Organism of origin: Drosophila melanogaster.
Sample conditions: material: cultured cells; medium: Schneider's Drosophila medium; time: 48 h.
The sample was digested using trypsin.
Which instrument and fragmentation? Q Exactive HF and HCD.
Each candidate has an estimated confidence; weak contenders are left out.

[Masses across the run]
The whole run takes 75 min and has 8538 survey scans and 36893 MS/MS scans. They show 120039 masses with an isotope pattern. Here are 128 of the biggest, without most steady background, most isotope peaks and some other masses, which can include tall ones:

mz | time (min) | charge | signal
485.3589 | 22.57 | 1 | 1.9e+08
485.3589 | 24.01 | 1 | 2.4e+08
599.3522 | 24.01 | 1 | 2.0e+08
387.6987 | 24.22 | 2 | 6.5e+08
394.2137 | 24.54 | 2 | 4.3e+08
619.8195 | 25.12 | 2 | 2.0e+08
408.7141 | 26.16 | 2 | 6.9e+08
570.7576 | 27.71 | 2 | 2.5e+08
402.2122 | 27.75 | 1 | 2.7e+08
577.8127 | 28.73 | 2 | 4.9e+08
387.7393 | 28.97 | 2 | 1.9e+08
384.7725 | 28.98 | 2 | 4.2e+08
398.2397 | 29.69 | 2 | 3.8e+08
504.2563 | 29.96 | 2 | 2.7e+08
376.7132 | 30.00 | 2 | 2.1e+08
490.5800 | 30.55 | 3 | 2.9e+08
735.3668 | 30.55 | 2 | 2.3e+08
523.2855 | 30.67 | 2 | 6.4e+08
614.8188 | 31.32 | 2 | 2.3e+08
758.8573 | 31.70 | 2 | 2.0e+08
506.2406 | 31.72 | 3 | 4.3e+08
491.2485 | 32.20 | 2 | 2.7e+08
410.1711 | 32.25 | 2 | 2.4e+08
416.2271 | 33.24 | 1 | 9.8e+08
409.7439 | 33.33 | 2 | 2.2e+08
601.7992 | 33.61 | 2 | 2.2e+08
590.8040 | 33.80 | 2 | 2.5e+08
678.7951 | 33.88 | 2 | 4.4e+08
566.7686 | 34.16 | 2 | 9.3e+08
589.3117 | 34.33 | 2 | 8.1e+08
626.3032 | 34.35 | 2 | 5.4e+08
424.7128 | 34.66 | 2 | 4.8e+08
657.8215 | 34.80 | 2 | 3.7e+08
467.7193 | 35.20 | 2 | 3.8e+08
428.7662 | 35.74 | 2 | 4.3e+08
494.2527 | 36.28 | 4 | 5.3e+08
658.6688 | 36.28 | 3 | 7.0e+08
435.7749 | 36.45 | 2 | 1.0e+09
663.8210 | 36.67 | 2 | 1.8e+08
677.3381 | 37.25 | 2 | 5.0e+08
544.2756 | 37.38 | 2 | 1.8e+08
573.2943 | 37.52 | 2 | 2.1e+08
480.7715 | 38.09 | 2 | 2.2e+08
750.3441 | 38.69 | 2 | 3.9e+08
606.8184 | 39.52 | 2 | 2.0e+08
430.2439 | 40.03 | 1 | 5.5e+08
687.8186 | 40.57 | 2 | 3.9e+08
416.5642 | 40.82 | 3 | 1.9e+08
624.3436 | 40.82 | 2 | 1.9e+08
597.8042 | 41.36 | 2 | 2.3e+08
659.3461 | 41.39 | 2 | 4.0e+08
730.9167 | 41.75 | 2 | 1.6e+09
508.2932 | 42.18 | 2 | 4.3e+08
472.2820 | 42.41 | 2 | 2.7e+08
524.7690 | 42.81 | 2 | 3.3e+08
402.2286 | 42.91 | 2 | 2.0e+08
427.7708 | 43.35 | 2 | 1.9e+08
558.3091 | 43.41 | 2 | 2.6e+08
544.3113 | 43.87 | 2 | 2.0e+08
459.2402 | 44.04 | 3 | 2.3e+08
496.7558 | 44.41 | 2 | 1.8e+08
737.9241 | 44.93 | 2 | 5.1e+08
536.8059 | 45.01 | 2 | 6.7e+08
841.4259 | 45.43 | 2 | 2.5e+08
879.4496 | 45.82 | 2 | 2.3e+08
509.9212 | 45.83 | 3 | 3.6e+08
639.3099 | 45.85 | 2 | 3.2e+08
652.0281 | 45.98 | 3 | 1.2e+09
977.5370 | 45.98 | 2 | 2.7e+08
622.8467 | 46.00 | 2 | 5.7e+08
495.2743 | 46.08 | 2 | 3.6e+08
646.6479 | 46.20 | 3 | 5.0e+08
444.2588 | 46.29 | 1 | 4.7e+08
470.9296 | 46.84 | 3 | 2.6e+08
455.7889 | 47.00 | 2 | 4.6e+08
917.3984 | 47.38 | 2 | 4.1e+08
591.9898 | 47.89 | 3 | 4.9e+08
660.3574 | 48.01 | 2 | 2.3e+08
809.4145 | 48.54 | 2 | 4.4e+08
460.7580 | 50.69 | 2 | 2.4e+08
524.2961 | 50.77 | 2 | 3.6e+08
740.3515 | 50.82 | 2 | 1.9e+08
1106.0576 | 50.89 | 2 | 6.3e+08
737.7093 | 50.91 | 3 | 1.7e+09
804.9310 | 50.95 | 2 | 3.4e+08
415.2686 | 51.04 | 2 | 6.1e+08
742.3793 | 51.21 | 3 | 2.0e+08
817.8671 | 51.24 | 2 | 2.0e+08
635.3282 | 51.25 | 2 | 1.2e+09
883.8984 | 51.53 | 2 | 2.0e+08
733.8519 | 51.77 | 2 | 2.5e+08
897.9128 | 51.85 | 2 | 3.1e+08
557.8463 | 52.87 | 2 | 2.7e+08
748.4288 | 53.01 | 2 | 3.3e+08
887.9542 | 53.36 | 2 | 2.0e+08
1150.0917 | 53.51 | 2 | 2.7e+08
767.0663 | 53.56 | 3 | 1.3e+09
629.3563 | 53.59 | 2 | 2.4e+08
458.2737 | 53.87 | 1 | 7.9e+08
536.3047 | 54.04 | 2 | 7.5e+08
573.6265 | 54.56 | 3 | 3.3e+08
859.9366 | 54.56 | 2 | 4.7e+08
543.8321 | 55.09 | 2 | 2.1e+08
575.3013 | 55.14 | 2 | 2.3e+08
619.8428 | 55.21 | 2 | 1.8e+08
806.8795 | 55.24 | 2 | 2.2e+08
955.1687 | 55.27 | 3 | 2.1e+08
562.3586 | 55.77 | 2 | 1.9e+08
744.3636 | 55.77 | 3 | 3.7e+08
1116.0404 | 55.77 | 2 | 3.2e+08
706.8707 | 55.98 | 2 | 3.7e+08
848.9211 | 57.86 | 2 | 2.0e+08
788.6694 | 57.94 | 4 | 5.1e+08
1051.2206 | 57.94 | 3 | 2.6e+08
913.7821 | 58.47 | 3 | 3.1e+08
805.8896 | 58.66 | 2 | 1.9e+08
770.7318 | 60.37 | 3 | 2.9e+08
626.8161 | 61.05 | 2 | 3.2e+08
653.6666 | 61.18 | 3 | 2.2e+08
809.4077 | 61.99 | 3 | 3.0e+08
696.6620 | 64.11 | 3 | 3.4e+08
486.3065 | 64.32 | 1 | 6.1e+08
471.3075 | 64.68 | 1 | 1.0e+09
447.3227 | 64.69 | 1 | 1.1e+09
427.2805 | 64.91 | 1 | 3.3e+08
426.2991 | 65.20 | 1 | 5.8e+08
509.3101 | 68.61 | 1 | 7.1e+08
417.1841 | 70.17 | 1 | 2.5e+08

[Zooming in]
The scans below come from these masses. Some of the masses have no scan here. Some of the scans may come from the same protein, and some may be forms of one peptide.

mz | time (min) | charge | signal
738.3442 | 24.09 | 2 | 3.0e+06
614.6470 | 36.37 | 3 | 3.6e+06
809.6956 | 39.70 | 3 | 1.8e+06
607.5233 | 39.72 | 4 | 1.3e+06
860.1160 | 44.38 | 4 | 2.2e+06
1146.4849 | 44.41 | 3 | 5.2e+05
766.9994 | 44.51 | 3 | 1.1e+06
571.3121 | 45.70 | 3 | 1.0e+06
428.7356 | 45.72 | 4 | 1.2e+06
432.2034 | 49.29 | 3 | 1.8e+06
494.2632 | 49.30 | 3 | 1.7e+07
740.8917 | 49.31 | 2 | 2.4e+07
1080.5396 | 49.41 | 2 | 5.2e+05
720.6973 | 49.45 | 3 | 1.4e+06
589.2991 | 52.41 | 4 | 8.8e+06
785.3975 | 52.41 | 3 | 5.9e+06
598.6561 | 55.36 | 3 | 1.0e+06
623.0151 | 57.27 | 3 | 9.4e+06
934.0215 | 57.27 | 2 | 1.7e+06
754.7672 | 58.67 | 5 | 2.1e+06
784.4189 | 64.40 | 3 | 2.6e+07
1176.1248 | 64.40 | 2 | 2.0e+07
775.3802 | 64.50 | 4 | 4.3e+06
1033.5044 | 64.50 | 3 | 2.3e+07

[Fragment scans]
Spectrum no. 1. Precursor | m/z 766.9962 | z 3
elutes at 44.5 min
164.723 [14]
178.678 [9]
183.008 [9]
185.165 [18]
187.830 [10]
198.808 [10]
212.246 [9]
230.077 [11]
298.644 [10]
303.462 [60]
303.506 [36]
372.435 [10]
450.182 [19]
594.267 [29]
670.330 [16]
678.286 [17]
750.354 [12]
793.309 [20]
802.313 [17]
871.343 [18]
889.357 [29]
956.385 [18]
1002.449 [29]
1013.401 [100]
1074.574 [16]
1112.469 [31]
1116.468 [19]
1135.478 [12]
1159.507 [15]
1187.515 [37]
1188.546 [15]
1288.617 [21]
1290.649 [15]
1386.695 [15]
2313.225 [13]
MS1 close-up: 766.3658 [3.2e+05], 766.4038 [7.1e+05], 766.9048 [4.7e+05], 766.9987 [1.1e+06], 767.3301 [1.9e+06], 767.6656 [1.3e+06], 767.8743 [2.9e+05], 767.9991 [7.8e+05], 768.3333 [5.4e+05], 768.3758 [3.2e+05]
Possible sequences:
#1 REEEEESLNAVGYDDIGGC[+58.0055]R | 90%
Assignments:
mz,ion
450.182,y4
594.267,b10^2
678.286,y6
793.309,y7
802.313,b6
871.343,b7-18
889.357,b7
956.385,y8
1002.449,b8
1013.401,y9
1112.469,y10
1116.468,b9
1187.515,b10

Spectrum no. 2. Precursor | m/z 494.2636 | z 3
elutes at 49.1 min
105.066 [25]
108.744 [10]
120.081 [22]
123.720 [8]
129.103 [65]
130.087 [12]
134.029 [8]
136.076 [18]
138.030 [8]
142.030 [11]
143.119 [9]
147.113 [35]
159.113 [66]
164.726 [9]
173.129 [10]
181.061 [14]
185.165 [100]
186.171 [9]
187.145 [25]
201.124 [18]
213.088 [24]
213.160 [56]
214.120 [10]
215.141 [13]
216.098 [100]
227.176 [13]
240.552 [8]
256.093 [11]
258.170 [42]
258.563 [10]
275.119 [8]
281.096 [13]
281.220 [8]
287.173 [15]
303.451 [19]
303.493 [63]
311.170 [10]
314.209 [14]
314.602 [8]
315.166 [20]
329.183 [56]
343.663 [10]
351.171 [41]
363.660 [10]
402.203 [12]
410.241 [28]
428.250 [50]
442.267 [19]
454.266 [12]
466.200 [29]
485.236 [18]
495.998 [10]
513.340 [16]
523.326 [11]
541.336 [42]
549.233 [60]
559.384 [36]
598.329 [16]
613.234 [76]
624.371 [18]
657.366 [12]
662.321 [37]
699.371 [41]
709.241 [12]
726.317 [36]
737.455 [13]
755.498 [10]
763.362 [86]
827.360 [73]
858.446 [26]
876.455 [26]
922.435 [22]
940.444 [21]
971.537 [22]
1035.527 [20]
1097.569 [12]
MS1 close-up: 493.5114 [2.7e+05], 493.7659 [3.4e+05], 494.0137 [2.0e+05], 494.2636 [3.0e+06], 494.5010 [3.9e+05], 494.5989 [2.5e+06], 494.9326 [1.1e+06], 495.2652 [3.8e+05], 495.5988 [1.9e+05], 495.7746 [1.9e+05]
Possible sequences:
#1 IVSQLLTLM(+15.99)DGM(+15.99)K | 99%
Assignments:
mz,ion
129.103,y1-18
130.087,y1-17
147.113,y1
185.165,a2
186.171,a2+i
213.160,b2
287.173,y3-64
311.170,int SQL-18
315.166,int VSQ
329.183,int SQL
351.171,y3
363.660,y6^2
410.241,b4-18
428.250,b4
442.267,int SQLL
466.200,y4
513.340,a5
523.326,b5-18
541.336,b5
549.233,y5-64
613.234,y5
662.321,y6-64
726.317,y6
737.455,b7-18
763.362,y7-64
827.360,y7
876.455,y8-64
922.435,y8-18
940.444,y8
1035.527,y9-18

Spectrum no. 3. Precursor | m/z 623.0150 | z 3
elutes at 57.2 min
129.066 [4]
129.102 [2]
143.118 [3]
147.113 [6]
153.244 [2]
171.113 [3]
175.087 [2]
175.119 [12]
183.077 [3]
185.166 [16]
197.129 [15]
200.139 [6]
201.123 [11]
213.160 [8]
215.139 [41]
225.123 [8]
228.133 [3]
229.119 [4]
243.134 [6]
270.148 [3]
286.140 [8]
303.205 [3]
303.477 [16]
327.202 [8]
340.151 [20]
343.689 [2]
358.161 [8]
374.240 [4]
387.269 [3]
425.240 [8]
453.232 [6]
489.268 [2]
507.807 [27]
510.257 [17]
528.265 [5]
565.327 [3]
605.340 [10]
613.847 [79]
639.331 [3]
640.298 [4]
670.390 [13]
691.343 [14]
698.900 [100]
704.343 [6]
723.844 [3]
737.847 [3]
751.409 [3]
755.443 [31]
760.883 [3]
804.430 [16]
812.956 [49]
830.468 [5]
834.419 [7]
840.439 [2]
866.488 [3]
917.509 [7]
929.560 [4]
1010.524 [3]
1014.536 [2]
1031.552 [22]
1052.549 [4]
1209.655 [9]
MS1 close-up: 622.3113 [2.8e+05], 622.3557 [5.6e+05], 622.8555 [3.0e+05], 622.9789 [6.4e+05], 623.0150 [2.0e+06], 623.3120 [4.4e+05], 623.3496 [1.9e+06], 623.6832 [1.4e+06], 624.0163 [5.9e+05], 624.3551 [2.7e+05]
Possible sequences:
#1 EIDIGIPDATGRLEVLR | 99%
Assignments:
mz,ion
143.118,int IG-28
171.113,int IG
175.119,y1
185.166,int VL-28
201.123,int ID-28
213.160,int VL
215.139,a2
225.123,b2-18
229.119,int ID
243.134,b2
286.140,int DIG
340.151,b3-18
358.161,b3
387.269,y3
453.232,b4-18
507.807,y9^2
510.257,b5-18
528.265,b5
565.327,y10^2
605.340,y11-17^2
613.847,y11^2
670.390,y12^2
698.900,y13^2
755.443,y14^2
812.956,y15^2
1209.655,y11-17

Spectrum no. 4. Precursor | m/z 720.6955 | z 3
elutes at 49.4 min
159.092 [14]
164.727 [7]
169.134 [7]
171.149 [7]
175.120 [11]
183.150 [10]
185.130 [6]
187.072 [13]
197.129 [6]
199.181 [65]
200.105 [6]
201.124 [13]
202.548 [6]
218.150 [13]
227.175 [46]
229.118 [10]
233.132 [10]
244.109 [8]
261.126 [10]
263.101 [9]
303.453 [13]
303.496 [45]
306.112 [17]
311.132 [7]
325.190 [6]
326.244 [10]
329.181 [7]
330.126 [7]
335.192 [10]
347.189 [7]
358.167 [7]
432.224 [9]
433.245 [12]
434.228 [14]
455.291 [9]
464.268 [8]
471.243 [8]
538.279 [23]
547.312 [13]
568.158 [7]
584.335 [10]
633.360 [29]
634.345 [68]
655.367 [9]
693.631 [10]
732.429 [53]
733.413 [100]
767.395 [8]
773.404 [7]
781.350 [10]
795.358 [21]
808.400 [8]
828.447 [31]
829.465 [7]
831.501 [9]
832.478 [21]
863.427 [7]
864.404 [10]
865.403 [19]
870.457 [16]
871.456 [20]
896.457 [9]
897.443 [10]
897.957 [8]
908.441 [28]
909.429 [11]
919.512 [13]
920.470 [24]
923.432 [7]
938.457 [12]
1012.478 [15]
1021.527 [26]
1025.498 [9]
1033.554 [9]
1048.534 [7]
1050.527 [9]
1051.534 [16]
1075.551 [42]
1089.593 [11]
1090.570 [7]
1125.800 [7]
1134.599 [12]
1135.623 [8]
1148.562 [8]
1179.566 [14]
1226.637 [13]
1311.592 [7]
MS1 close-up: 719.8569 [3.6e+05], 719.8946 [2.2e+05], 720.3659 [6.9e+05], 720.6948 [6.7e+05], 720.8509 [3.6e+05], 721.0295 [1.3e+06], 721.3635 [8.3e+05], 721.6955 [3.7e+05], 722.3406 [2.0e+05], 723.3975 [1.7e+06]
Possible sequences:
#1 LIVEEAQNDDNSVVSLSQ(+0.98)AK | 99%
Assignments:
mz,ion
199.181,a2
201.124,y2-17
218.150,y2
227.175,b2
326.244,b3
329.181,y3-18
347.189,y3
434.228,y4
455.291,b4
471.243,int IVEE
547.312,y5
584.335,b5
634.345,y6
655.367,b6
733.413,y7
832.478,y8
919.512,y9
1012.478,b9
1033.554,y10
1148.562,y11
1311.592,b12-17

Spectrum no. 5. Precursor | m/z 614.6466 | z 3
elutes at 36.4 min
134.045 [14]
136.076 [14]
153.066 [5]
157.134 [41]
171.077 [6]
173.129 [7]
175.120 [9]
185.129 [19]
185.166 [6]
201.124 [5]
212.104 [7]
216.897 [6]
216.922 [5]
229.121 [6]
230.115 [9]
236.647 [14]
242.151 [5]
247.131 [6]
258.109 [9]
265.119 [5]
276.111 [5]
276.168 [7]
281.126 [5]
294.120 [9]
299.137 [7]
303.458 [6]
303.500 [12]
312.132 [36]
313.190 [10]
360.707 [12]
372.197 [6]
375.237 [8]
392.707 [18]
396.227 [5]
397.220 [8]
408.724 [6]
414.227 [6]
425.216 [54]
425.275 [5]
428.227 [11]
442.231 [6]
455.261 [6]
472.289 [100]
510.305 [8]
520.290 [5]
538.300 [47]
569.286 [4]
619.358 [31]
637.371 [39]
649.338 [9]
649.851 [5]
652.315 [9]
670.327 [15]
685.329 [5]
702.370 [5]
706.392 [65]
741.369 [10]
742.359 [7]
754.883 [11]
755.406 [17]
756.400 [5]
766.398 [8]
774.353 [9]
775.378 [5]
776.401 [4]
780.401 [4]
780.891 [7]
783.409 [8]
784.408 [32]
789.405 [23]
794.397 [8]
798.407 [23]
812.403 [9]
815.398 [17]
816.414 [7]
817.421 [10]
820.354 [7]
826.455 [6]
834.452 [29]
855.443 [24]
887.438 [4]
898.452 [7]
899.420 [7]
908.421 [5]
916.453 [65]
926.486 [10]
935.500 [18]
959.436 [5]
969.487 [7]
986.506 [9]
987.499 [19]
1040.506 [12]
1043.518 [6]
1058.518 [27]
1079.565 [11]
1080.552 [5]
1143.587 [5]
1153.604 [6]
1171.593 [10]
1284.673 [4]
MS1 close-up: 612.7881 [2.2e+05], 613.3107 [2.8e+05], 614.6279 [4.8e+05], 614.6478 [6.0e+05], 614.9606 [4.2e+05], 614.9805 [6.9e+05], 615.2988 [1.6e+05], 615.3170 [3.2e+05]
Possible sequences:
#1 SSHLIVM(+15.99)AATNRPNSID | 99%
Assignments:
mz,ion
134.045,y1
173.129,int SI-28
201.124,int SI
212.104,int PN
229.121,y2-18
247.131,y2
281.126,int PNS-18
294.120,b3-18
299.137,int PNS
312.132,b3
392.707,b7^2
397.220,a4
425.216,b4
428.227,b8^2
510.305,a5
520.290,b5-18
538.300,b5
619.358,b6-18
637.371,b6
649.338,b12^2
754.883,b14^2
766.398,b7-18
784.408,b7
789.405,b15-18^2
798.407,b15^2
815.398,y7
855.443,b8
898.452,y8-18
899.420,y8-17
916.453,y8
926.486,b9
969.487,y9-18
987.499,y9
1040.506,y10-18
1058.518,y10

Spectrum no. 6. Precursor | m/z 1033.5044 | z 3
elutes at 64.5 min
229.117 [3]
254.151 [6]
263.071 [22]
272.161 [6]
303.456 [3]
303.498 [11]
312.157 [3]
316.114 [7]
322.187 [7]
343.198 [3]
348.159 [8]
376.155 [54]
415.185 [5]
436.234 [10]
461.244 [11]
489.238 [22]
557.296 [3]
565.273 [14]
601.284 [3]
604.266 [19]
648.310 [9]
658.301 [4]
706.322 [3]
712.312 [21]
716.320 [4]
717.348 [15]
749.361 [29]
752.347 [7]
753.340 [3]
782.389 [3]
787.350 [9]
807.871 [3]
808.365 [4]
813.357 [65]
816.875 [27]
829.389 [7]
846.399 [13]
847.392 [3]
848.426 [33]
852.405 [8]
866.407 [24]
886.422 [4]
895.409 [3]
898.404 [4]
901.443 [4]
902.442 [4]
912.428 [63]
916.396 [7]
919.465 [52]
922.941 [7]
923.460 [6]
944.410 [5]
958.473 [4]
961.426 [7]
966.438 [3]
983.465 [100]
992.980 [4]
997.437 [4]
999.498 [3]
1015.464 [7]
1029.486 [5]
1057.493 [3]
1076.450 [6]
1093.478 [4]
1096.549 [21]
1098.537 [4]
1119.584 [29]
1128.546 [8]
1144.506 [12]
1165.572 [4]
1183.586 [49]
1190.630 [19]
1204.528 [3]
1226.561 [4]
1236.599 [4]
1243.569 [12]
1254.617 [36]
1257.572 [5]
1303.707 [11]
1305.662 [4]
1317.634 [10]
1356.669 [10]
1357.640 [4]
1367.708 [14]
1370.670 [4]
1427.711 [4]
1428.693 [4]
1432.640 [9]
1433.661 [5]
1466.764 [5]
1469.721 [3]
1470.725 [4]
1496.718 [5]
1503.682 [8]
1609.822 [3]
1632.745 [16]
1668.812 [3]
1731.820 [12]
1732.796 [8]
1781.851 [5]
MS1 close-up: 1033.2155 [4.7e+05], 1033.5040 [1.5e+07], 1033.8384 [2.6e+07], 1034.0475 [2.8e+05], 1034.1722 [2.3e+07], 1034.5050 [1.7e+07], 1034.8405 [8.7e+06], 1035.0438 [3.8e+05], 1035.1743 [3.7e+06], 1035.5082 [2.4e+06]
Possible sequences:
#1 M(+15.99)DLIDLEDDKIDAEVLASLAVTM(+15.99)ENFR | 99%
Assignments:
mz,ion
229.117,int DL
254.151,int LAS-18
263.071,b2
272.161,int LAS
312.157,b3-64
316.114,int DAE
322.187,y2
343.198,int ASLA
348.159,a3
376.155,b3
415.185,int DAEV
436.234,y3
461.244,a4
489.238,b4
565.273,y4
604.266,b5
648.310,y5-64
712.312,y5
717.348,b6
749.361,y6-64
752.347,b13^2
807.871,b14-18^2
808.365,b14-17^2
813.357,y6
816.875,b14^2
846.399,b7
848.426,y7-64
866.407,b15^2
895.409,y7-17
912.428,y7
919.465,y8-64
922.941,b16^2
958.473,b17^2
961.426,b8
966.438,y8-17
983.465,y8
992.980,b18-18^2
1076.450,b9
1096.549,y9
1119.584,y10-64
1165.572,y10-18
1183.586,y10
1204.528,b10
1236.599,y11-18
1254.617,y11
1303.707,y12-64
1317.634,b11
1367.708,y12
1432.640,b12
1466.764,y13
1503.682,b13
1632.745,b14
1731.820,b15
1781.851,y16

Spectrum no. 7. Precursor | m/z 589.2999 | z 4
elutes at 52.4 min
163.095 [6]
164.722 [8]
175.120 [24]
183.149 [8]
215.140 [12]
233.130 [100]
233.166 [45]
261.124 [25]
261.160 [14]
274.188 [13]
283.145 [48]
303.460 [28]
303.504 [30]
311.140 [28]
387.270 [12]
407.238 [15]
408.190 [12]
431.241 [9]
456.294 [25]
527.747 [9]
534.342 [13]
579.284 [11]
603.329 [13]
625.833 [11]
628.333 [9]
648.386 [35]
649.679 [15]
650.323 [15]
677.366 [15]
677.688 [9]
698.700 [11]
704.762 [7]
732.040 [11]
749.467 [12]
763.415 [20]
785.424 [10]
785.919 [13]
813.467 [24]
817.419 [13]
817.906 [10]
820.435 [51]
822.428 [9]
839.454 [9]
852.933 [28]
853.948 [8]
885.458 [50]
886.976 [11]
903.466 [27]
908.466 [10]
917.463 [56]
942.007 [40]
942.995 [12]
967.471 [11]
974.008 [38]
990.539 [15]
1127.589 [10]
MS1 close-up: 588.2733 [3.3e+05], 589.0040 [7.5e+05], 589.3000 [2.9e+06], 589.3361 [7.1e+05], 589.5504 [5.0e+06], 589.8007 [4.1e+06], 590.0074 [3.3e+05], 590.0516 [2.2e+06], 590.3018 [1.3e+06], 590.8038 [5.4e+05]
Possible sequences:
#1 PYFLEAYRPIHM(+15.99)GDNFIVR | 99%
Assignments:
mz,ion
175.120,y1
233.130,a2
233.166,int FL-28
261.124,b2
261.160,int FL
274.188,y2
283.145,int YF-28
311.140,int YF
387.270,y3
408.190,b3
534.342,y4
625.833,b10^2
648.386,y5
649.679,y16^3
650.323,b5
698.700,y17^3
763.415,y6
785.424,y13-64^2
785.919,y13-64^2+i
817.419,y13^2
820.435,y7
852.933,y14^2
885.458,y15-64^2
903.466,y8-64
908.466,y15-18^2
917.463,y15^2
942.007,y16-64^2
967.471,y8
974.008,y16^2

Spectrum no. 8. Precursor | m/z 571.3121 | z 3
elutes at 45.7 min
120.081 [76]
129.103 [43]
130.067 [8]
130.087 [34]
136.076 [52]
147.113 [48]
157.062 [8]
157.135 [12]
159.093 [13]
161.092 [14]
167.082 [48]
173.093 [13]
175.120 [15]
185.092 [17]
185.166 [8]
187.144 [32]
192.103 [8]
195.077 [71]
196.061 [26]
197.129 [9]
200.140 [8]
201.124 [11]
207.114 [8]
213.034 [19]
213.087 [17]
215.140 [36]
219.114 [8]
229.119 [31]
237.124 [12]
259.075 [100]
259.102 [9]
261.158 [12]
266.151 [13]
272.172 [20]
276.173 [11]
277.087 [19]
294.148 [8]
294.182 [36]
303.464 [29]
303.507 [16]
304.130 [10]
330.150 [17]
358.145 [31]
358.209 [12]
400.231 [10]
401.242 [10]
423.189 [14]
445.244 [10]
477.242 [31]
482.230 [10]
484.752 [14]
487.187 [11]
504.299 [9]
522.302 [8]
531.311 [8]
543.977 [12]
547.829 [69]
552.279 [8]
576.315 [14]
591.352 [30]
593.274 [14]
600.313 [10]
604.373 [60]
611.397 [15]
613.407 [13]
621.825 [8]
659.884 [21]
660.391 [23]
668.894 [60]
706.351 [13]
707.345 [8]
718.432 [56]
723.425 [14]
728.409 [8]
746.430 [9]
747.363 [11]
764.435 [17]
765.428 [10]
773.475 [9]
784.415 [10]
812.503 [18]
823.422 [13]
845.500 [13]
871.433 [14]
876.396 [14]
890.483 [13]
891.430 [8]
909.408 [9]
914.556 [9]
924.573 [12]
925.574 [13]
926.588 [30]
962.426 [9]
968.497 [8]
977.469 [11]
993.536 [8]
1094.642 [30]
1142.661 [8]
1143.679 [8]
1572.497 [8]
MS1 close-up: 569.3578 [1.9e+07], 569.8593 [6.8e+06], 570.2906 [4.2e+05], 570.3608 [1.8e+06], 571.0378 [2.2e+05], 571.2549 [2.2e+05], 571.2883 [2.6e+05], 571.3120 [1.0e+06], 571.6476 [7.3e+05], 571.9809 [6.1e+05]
Possible sequences:
#1 EM(+15.99)VELPLRHPSLFK | 99%
Assignments:
mz,ion
120.081,F immonium
129.103,y1-18
130.087,y1-17
147.113,y1
213.087,b2-64
259.075,b2-18
276.173,y2-18
277.087,b2
294.182,y2
358.145,b3-18
445.244,int PSLF
487.187,b4-18
547.829,y9^2
591.352,y5
604.373,y10^2
659.884,y11-18^2
660.391,y11-18^2+i
668.894,y11^2
718.432,y12^2
728.409,y6
1094.642,y9

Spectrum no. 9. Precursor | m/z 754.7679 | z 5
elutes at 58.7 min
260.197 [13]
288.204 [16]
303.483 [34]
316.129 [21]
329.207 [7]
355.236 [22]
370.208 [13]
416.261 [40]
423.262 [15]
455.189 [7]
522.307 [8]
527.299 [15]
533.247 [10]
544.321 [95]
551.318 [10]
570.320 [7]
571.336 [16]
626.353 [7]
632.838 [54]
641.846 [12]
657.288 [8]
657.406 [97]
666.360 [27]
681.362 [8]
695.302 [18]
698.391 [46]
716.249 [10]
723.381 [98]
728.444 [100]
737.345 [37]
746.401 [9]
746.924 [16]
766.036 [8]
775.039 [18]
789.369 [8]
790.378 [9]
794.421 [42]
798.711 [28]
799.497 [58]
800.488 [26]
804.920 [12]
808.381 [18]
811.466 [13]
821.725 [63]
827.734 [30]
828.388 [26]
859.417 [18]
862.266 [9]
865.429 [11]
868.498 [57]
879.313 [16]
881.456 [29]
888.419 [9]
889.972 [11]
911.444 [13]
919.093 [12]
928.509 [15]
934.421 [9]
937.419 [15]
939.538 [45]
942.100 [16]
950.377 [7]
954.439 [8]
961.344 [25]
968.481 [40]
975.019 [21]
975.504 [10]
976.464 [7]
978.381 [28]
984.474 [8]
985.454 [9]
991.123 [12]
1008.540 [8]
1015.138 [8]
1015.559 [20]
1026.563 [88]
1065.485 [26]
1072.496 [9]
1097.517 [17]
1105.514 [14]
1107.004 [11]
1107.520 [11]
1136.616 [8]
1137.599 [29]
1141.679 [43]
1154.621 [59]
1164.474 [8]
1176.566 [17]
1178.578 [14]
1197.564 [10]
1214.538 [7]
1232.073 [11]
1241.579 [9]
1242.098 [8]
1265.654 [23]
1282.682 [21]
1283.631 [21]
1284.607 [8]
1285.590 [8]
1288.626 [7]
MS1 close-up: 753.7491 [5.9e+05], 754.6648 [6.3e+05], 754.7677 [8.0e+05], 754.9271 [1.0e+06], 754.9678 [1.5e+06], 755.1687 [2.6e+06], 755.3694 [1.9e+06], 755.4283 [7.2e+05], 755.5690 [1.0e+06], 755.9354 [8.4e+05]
Possible sequences:
#1 LHDDVDLEQIAAESHGHVGADLASLC[+58.0055]SEAALQQIR | 90%
Assignments:
mz,ion
288.204,y2
329.207,y5^2
370.208,int LQQ
416.261,y3
527.299,y4-17
533.247,b9^2
544.321,y4
657.406,y5
695.302,b6
728.444,y6
737.345,b21^3
775.039,b22^3
790.378,b7-18
798.711,b23^3
808.381,b7
827.734,b24^3
828.388,b15-18^2
865.429,b25^3
919.093,b26^3
928.509,y8
934.421,b17^2
937.419,b8
991.123,b28^3
1015.559,y9
1065.485,b9
1105.514,b21^2
1176.566,y10
1178.578,b10
1197.564,b23^2
1232.073,b24-18^2
1288.626,b25-18^2

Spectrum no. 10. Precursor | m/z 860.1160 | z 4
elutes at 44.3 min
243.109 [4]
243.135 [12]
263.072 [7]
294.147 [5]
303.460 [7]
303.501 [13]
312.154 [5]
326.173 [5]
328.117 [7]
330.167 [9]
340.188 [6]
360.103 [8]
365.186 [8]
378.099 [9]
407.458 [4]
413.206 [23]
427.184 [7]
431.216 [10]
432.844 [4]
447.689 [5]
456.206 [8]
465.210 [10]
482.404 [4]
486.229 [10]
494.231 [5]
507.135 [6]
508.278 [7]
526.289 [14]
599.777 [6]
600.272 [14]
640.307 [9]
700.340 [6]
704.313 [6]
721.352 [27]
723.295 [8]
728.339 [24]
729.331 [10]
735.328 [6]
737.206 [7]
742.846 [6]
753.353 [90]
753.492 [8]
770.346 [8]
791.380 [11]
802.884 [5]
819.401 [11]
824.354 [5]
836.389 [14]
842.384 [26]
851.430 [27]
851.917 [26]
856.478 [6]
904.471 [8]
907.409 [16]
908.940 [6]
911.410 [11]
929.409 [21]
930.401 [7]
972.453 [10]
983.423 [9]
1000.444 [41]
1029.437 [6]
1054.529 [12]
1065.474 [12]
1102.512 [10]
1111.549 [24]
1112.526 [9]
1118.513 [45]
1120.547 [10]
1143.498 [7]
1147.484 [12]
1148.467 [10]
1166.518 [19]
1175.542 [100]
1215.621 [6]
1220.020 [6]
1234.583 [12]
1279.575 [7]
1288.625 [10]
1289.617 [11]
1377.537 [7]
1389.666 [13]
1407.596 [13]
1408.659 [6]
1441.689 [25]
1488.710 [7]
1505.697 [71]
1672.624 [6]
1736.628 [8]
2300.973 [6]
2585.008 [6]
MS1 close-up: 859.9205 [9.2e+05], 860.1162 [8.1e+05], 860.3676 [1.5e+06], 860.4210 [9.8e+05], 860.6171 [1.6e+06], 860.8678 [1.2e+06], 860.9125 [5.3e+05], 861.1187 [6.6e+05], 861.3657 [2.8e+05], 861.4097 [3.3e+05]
Possible sequences:
#1 ERAENQNSAM(+15.99)DDEDDPVPEITSAHFEEAM(+15.99)K | 99%
Assignments:
mz,ion
294.147,y2
312.154,int DPV
326.173,int VPE
328.117,int DDP
340.188,int PEI
360.103,int DDE
365.186,y3
378.099,int M(+15.99)DD
427.184,int DDPV
431.216,int EITS
456.206,b8-18^2
465.210,b8^2
486.229,b4
494.231,y4
600.272,b5
640.307,y11^2
700.340,a6
721.352,y13-64^2
728.339,b6
753.353,y13^2
770.346,y6
802.884,y14^2
824.354,b7-18
842.384,b7
907.409,y7
908.940,y16^2
911.410,b8-18
929.409,b8
972.453,a9
983.423,b9-17
1000.444,b9
1065.474,y9
1102.512,y10-64
1147.484,b10
1166.518,y10
1279.575,y11
1377.537,b12
1408.659,y12
1505.697,y13
1736.628,b15

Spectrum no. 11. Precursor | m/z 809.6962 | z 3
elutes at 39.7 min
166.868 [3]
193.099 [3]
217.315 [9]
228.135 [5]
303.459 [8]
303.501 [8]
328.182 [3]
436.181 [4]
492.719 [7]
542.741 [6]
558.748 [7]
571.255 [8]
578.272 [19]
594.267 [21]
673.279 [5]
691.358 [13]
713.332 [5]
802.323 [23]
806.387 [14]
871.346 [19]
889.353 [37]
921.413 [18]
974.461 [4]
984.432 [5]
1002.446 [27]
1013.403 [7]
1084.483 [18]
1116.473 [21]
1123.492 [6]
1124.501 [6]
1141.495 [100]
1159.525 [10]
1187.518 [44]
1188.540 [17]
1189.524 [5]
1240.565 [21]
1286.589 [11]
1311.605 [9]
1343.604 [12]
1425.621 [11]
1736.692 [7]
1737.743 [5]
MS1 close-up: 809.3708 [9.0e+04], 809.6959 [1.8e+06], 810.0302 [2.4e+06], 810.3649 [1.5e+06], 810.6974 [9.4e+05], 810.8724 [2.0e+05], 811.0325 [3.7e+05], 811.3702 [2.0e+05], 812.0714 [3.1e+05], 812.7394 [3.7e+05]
Against scan 1, the neutral mass is about 128.10 Da heavier. Recurring here: scan 1's b6, b7, b8, b9, b10 and b10^2. Moved by the same mass: that scan's y4 to 578.272 (y5 here), y6 to 806.387 (y7 here), y7 to 921.413 (y8 here), y8 to 1084.483 (y9 here), y9 to 1141.495 (y10 here).
Possible sequences:
#1 REEEEESLNAVGYDDIGGC[+58.0055]RK | 90%
Assignments:
mz,ion
228.135,int LN
436.181,b7-18^2
492.719,b8-18^2
542.741,y9^2
558.748,b9^2
571.255,y10^2
578.272,y5
594.267,b10^2
673.279,b5
691.358,y6
713.332,y13^2
802.323,b6
806.387,y7
871.346,b7-18
889.353,b7
921.413,y8
984.432,b8-18
1002.446,b8
1084.483,y9
1116.473,b9
1123.492,y10-18
1124.501,y10-18+i
1141.495,y10
1159.525,a10
1187.518,b10
1240.565,y11
1286.589,b11
1311.605,y12
1343.604,b12

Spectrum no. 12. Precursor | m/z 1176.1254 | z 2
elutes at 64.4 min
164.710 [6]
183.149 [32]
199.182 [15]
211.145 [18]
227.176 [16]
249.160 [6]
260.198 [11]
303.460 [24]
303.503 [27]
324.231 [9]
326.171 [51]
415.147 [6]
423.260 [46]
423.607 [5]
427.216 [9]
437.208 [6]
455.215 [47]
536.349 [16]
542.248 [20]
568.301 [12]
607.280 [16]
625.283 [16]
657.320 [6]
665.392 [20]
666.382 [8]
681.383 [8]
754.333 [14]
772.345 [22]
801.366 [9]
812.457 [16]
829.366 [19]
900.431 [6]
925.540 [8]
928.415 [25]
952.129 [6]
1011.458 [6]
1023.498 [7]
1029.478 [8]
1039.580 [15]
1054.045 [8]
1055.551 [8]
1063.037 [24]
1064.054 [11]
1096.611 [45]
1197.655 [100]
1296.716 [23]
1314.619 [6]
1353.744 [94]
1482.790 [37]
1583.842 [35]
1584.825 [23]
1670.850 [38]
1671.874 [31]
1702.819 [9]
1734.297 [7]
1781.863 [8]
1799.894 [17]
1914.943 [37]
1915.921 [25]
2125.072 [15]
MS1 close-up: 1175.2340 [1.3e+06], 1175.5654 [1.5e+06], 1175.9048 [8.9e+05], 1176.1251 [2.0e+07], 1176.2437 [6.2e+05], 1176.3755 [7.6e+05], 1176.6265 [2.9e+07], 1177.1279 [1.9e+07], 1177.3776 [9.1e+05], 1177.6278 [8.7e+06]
Possible sequences:
#1 ILPIDESTEGVTGNLFEIYLK | 99%
Assignments:
mz,ion
183.149,int LP-28
199.182,a2
211.145,int LP
227.176,b2
260.198,y2
324.231,b3
326.171,int PID
423.260,y3
455.215,int PIDE
536.349,y4
542.248,int PIDES
665.392,y5
681.383,b6
812.457,y6
925.540,y7
1039.580,y8
1054.045,y19-18^2
1063.037,y19^2
1096.611,y9
1197.655,y10
1296.716,y11
1353.744,y12
1482.790,y13
1583.842,y14
1670.850,y15
1799.894,y16
1914.943,y17
2125.072,y19

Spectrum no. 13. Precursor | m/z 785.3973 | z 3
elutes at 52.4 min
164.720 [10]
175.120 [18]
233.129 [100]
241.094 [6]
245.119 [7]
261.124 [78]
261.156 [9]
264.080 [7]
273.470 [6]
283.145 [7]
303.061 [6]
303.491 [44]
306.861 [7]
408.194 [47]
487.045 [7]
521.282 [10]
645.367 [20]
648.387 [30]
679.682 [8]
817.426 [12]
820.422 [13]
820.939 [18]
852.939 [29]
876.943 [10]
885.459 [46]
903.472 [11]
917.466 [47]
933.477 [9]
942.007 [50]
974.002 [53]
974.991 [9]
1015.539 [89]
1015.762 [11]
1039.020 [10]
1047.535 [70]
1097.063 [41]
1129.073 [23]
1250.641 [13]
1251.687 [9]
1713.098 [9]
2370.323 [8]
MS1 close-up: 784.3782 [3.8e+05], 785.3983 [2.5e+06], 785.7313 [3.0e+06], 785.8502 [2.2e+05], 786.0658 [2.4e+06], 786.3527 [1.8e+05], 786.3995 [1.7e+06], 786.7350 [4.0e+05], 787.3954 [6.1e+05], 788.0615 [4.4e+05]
The same neutral mass as scan 7, in a different charge state and at about the same time. The peaks in common include scan 7's b3, y1, y5, y7, y13^2, y14^2, y15^2 and y16^2.
Possible sequences:
#1 PYFLEAYRPIHM(+15.99)GDNFIVR | 98%
Assignments:
mz,ion
175.120,y1
233.129,a2
261.124,b2
408.194,b3
521.282,b4
648.387,y5
817.426,y13^2
820.422,y7
820.939,y14-64^2
852.939,y14^2
885.459,y15-64^2
903.472,y8-64
917.466,y15^2
942.007,y16-64^2
974.002,y16^2
1015.539,y17-64^2
1039.020,y17-17^2
1047.535,y17^2
1097.063,y18-64^2
1129.073,y18^2
1250.641,b10

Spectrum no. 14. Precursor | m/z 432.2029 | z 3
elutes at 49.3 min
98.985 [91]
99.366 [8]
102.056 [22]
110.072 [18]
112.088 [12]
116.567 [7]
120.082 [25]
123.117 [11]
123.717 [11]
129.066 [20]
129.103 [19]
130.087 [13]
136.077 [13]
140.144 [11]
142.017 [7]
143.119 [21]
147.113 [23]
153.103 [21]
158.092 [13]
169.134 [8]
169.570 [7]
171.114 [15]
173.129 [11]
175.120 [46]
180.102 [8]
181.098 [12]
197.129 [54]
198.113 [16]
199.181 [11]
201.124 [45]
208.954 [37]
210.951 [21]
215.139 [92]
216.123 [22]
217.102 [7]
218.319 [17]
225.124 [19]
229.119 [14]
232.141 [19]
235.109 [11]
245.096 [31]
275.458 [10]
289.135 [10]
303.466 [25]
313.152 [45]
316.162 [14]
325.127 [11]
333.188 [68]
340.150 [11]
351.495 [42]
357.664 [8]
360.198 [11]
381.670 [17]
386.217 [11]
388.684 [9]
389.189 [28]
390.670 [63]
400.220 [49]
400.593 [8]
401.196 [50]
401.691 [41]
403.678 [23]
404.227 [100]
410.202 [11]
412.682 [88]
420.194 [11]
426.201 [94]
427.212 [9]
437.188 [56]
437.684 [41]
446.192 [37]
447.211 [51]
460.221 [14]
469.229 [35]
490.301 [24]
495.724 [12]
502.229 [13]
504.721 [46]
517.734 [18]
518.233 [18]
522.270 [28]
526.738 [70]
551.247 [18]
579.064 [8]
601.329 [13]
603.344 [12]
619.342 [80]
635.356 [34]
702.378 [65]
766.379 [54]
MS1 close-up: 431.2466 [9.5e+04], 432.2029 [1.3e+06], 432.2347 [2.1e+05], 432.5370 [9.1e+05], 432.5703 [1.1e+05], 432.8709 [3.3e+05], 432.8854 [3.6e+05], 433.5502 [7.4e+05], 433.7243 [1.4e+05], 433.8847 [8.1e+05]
Compared with scan 3, this peptide measures about 572.44 Da lighter. Shared peaks include that scan's y1. Moved by the same mass, divided by the ion's charge: that scan's y13^2 to 412.682 (y8^2 here), y14^2 to 469.229 (y9^2 here), y15^2 to 526.738 (y10^2 here).
Possible sequences:
#1 EIDIGIPDATGR and a calcium ion in place of two protons (+37.947 Da), position not fixed by the fragments | 90%
Assignments:
mz,ion
102.056,a1
112.088,R-17 immonium
158.092,y1-17
175.120,y1
215.139,a2
225.124,b2-18
232.141,y2
313.152,y9^3
316.162,y3-17
333.188,y3
340.150,b3-18
351.495,y10^3
386.217,y4-18
389.189,y11^3
403.678,y8-18^2
404.227,y4
412.682,y8^2
426.201,parent-18^3
460.221,y9-18^2
469.229,y9^2
517.734,y10-18^2
518.233,y10-17^2
526.738,y10^2

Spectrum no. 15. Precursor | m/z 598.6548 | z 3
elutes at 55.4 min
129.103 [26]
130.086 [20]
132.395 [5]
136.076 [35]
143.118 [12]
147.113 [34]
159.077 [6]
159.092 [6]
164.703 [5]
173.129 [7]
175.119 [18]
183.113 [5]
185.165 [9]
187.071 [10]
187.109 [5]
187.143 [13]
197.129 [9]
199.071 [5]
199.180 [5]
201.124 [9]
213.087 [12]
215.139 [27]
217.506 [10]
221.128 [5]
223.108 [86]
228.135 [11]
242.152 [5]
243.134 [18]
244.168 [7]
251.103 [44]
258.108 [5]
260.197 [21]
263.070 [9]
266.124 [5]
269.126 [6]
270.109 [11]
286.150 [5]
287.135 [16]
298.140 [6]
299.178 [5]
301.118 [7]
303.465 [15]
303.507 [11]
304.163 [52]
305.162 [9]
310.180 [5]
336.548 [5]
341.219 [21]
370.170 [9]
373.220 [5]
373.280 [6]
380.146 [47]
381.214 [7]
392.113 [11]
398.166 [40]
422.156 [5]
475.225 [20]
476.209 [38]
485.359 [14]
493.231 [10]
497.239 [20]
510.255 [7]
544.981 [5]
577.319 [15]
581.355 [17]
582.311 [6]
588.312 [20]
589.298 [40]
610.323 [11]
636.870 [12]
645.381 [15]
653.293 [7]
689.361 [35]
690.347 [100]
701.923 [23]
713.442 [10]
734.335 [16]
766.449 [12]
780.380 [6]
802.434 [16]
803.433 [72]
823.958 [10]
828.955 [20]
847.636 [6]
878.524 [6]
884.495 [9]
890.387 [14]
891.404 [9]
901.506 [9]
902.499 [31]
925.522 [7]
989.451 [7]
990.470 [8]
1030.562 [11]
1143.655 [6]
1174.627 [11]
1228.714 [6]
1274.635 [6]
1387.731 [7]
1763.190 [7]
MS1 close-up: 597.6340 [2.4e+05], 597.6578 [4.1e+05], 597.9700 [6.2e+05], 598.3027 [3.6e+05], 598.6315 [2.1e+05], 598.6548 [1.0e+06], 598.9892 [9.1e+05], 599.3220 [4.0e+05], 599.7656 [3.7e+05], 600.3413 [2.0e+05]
Possible sequences:
#1 M(+15.99)DELQLFRGDTVILK | 90%
Assignments:
mz,ion
129.103,y1-18
130.086,y1-17
147.113,y1
187.143,y3^2
199.071,b2-64
260.197,y2
263.070,b2
373.220,y7^2
373.280,y3
392.113,b3
577.319,parent-64^3
581.355,y10^2
636.870,y11-17^2
645.381,y11^2
653.293,b11-17^2
701.923,y12^2
766.449,y13^2
823.958,y14^2

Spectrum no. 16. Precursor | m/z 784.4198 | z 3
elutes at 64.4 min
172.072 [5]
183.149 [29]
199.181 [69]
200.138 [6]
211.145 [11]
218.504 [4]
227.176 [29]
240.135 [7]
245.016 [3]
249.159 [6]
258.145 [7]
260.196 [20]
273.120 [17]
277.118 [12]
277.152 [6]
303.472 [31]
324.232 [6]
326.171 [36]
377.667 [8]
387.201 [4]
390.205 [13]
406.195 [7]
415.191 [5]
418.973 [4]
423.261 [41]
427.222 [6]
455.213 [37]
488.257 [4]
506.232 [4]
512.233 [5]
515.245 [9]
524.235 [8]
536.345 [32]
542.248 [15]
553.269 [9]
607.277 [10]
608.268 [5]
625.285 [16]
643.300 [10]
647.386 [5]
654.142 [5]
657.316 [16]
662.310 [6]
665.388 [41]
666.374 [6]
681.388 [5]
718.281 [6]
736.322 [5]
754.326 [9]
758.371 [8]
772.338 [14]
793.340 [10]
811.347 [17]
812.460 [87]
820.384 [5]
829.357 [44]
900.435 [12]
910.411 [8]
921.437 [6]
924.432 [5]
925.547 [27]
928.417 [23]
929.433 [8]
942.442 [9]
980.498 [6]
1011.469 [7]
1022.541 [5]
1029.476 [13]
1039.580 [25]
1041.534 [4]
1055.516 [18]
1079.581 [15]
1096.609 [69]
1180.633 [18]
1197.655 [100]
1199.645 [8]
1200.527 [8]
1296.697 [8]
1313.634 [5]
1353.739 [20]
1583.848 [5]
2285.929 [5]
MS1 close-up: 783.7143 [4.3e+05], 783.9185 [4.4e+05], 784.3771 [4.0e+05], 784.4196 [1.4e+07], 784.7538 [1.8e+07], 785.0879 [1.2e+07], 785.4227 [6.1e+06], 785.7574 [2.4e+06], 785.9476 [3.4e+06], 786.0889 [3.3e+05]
Same neutral mass as scan 12, in a different charge state and at about the same time. Shared peaks include that scan's y6, y7, y8, y9, y10, y11, y12 and y14.
Possible sequences:
#1 ILPIDESTEGVTGNLFEIYLK | 99%
Assignments:
mz,ion
172.072,int GN
183.149,int LP-28
199.181,a2
211.145,int LP
227.176,b2
240.135,int GVT-18
258.145,int GVT
260.196,y2
273.120,int TGN
277.118,int FE
324.232,b3
326.171,int PID
390.205,int LFE
406.195,int EIY
423.261,y3
455.213,int PIDE
536.345,y4
542.248,int PIDES
553.269,int FEIY
647.386,y5-18
665.388,y5
681.388,b6
812.460,y6
925.547,y7
980.498,b9-18
1022.541,y8-17
1039.580,y8
1055.516,b10
1079.581,y9-17
1096.609,y9
1180.633,y10-17
1197.655,y10
1296.697,y11
1353.739,y12
1583.848,y14

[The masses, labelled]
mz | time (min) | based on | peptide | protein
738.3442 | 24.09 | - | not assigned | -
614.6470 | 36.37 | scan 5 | SSHLIVM(+15.99)AATNRPNSID | TER94
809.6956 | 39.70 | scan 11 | REEEEESLNAVGYDDIGGC[+58.0055]RK | TER94
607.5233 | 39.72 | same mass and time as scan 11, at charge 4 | REEEEESLNAVGYDDIGGC[+58.0055]RK | TER94
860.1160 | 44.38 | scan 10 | ERAENQNSAM(+15.99)DDEDDPVPEITSAHFEEAM(+15.99)K | a variant or close relative of TER94
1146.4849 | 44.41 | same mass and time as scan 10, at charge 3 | ERAENQNSAM(+15.99)DDEDDPVPEITSAHFEEAM(+15.99)K | a variant or close relative of TER94
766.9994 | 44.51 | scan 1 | REEEEESLNAVGYDDIGGC[+58.0055]R | TER94
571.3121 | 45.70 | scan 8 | EM(+15.99)VELPLRHPSLFK | TER94
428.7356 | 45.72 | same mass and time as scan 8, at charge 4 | EM(+15.99)VELPLRHPSLFK | TER94
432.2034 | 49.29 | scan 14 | EIDIGIPDATGR, carrying a calcium ion in place of two protons (+37.947 Da) at an undetermined site | TER94
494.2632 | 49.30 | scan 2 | IVSQLLTLM(+15.99)DGM(+15.99)K | TER94
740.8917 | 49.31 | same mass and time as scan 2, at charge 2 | IVSQLLTLM(+15.99)DGM(+15.99)K | TER94
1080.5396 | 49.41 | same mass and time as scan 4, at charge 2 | LIVEEAQNDDNSVVSLSQ(+0.98)AK | TER94
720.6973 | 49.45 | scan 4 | LIVEEAQNDDNSVVSLSQ(+0.98)AK | TER94
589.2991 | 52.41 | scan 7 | PYFLEAYRPIHM(+15.99)GDNFIVR | TER94
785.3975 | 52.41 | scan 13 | PYFLEAYRPIHM(+15.99)GDNFIVR | TER94
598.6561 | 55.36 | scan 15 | M(+15.99)DELQLFRGDTVILK | TER94
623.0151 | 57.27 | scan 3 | EIDIGIPDATGRLEVLR | TER94
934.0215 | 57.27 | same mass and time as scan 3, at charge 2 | EIDIGIPDATGRLEVLR | TER94
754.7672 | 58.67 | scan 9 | LHDDVDLEQIAAESHGHVGADLASLC[+58.0055]SEAALQQIR | TER94
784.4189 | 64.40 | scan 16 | ILPIDESTEGVTGNLFEIYLK | TER94
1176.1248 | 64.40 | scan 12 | ILPIDESTEGVTGNLFEIYLK | TER94
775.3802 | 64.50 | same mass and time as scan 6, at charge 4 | M(+15.99)DLIDLEDDKIDAEVLASLAVTM(+15.99)ENFR | TER94
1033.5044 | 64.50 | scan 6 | M(+15.99)DLIDLEDDKIDAEVLASLAVTM(+15.99)ENFR | TER94

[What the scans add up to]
- Scans 1, 2, 3, 4, 5, 6, 7, 8, 9, 10, 11, 12, 13, 14, 15 and 16: 14 peptides of Transitional endoplasmic reticulum ATPase TER94 (TER94, Q7KN62) or of its close relatives.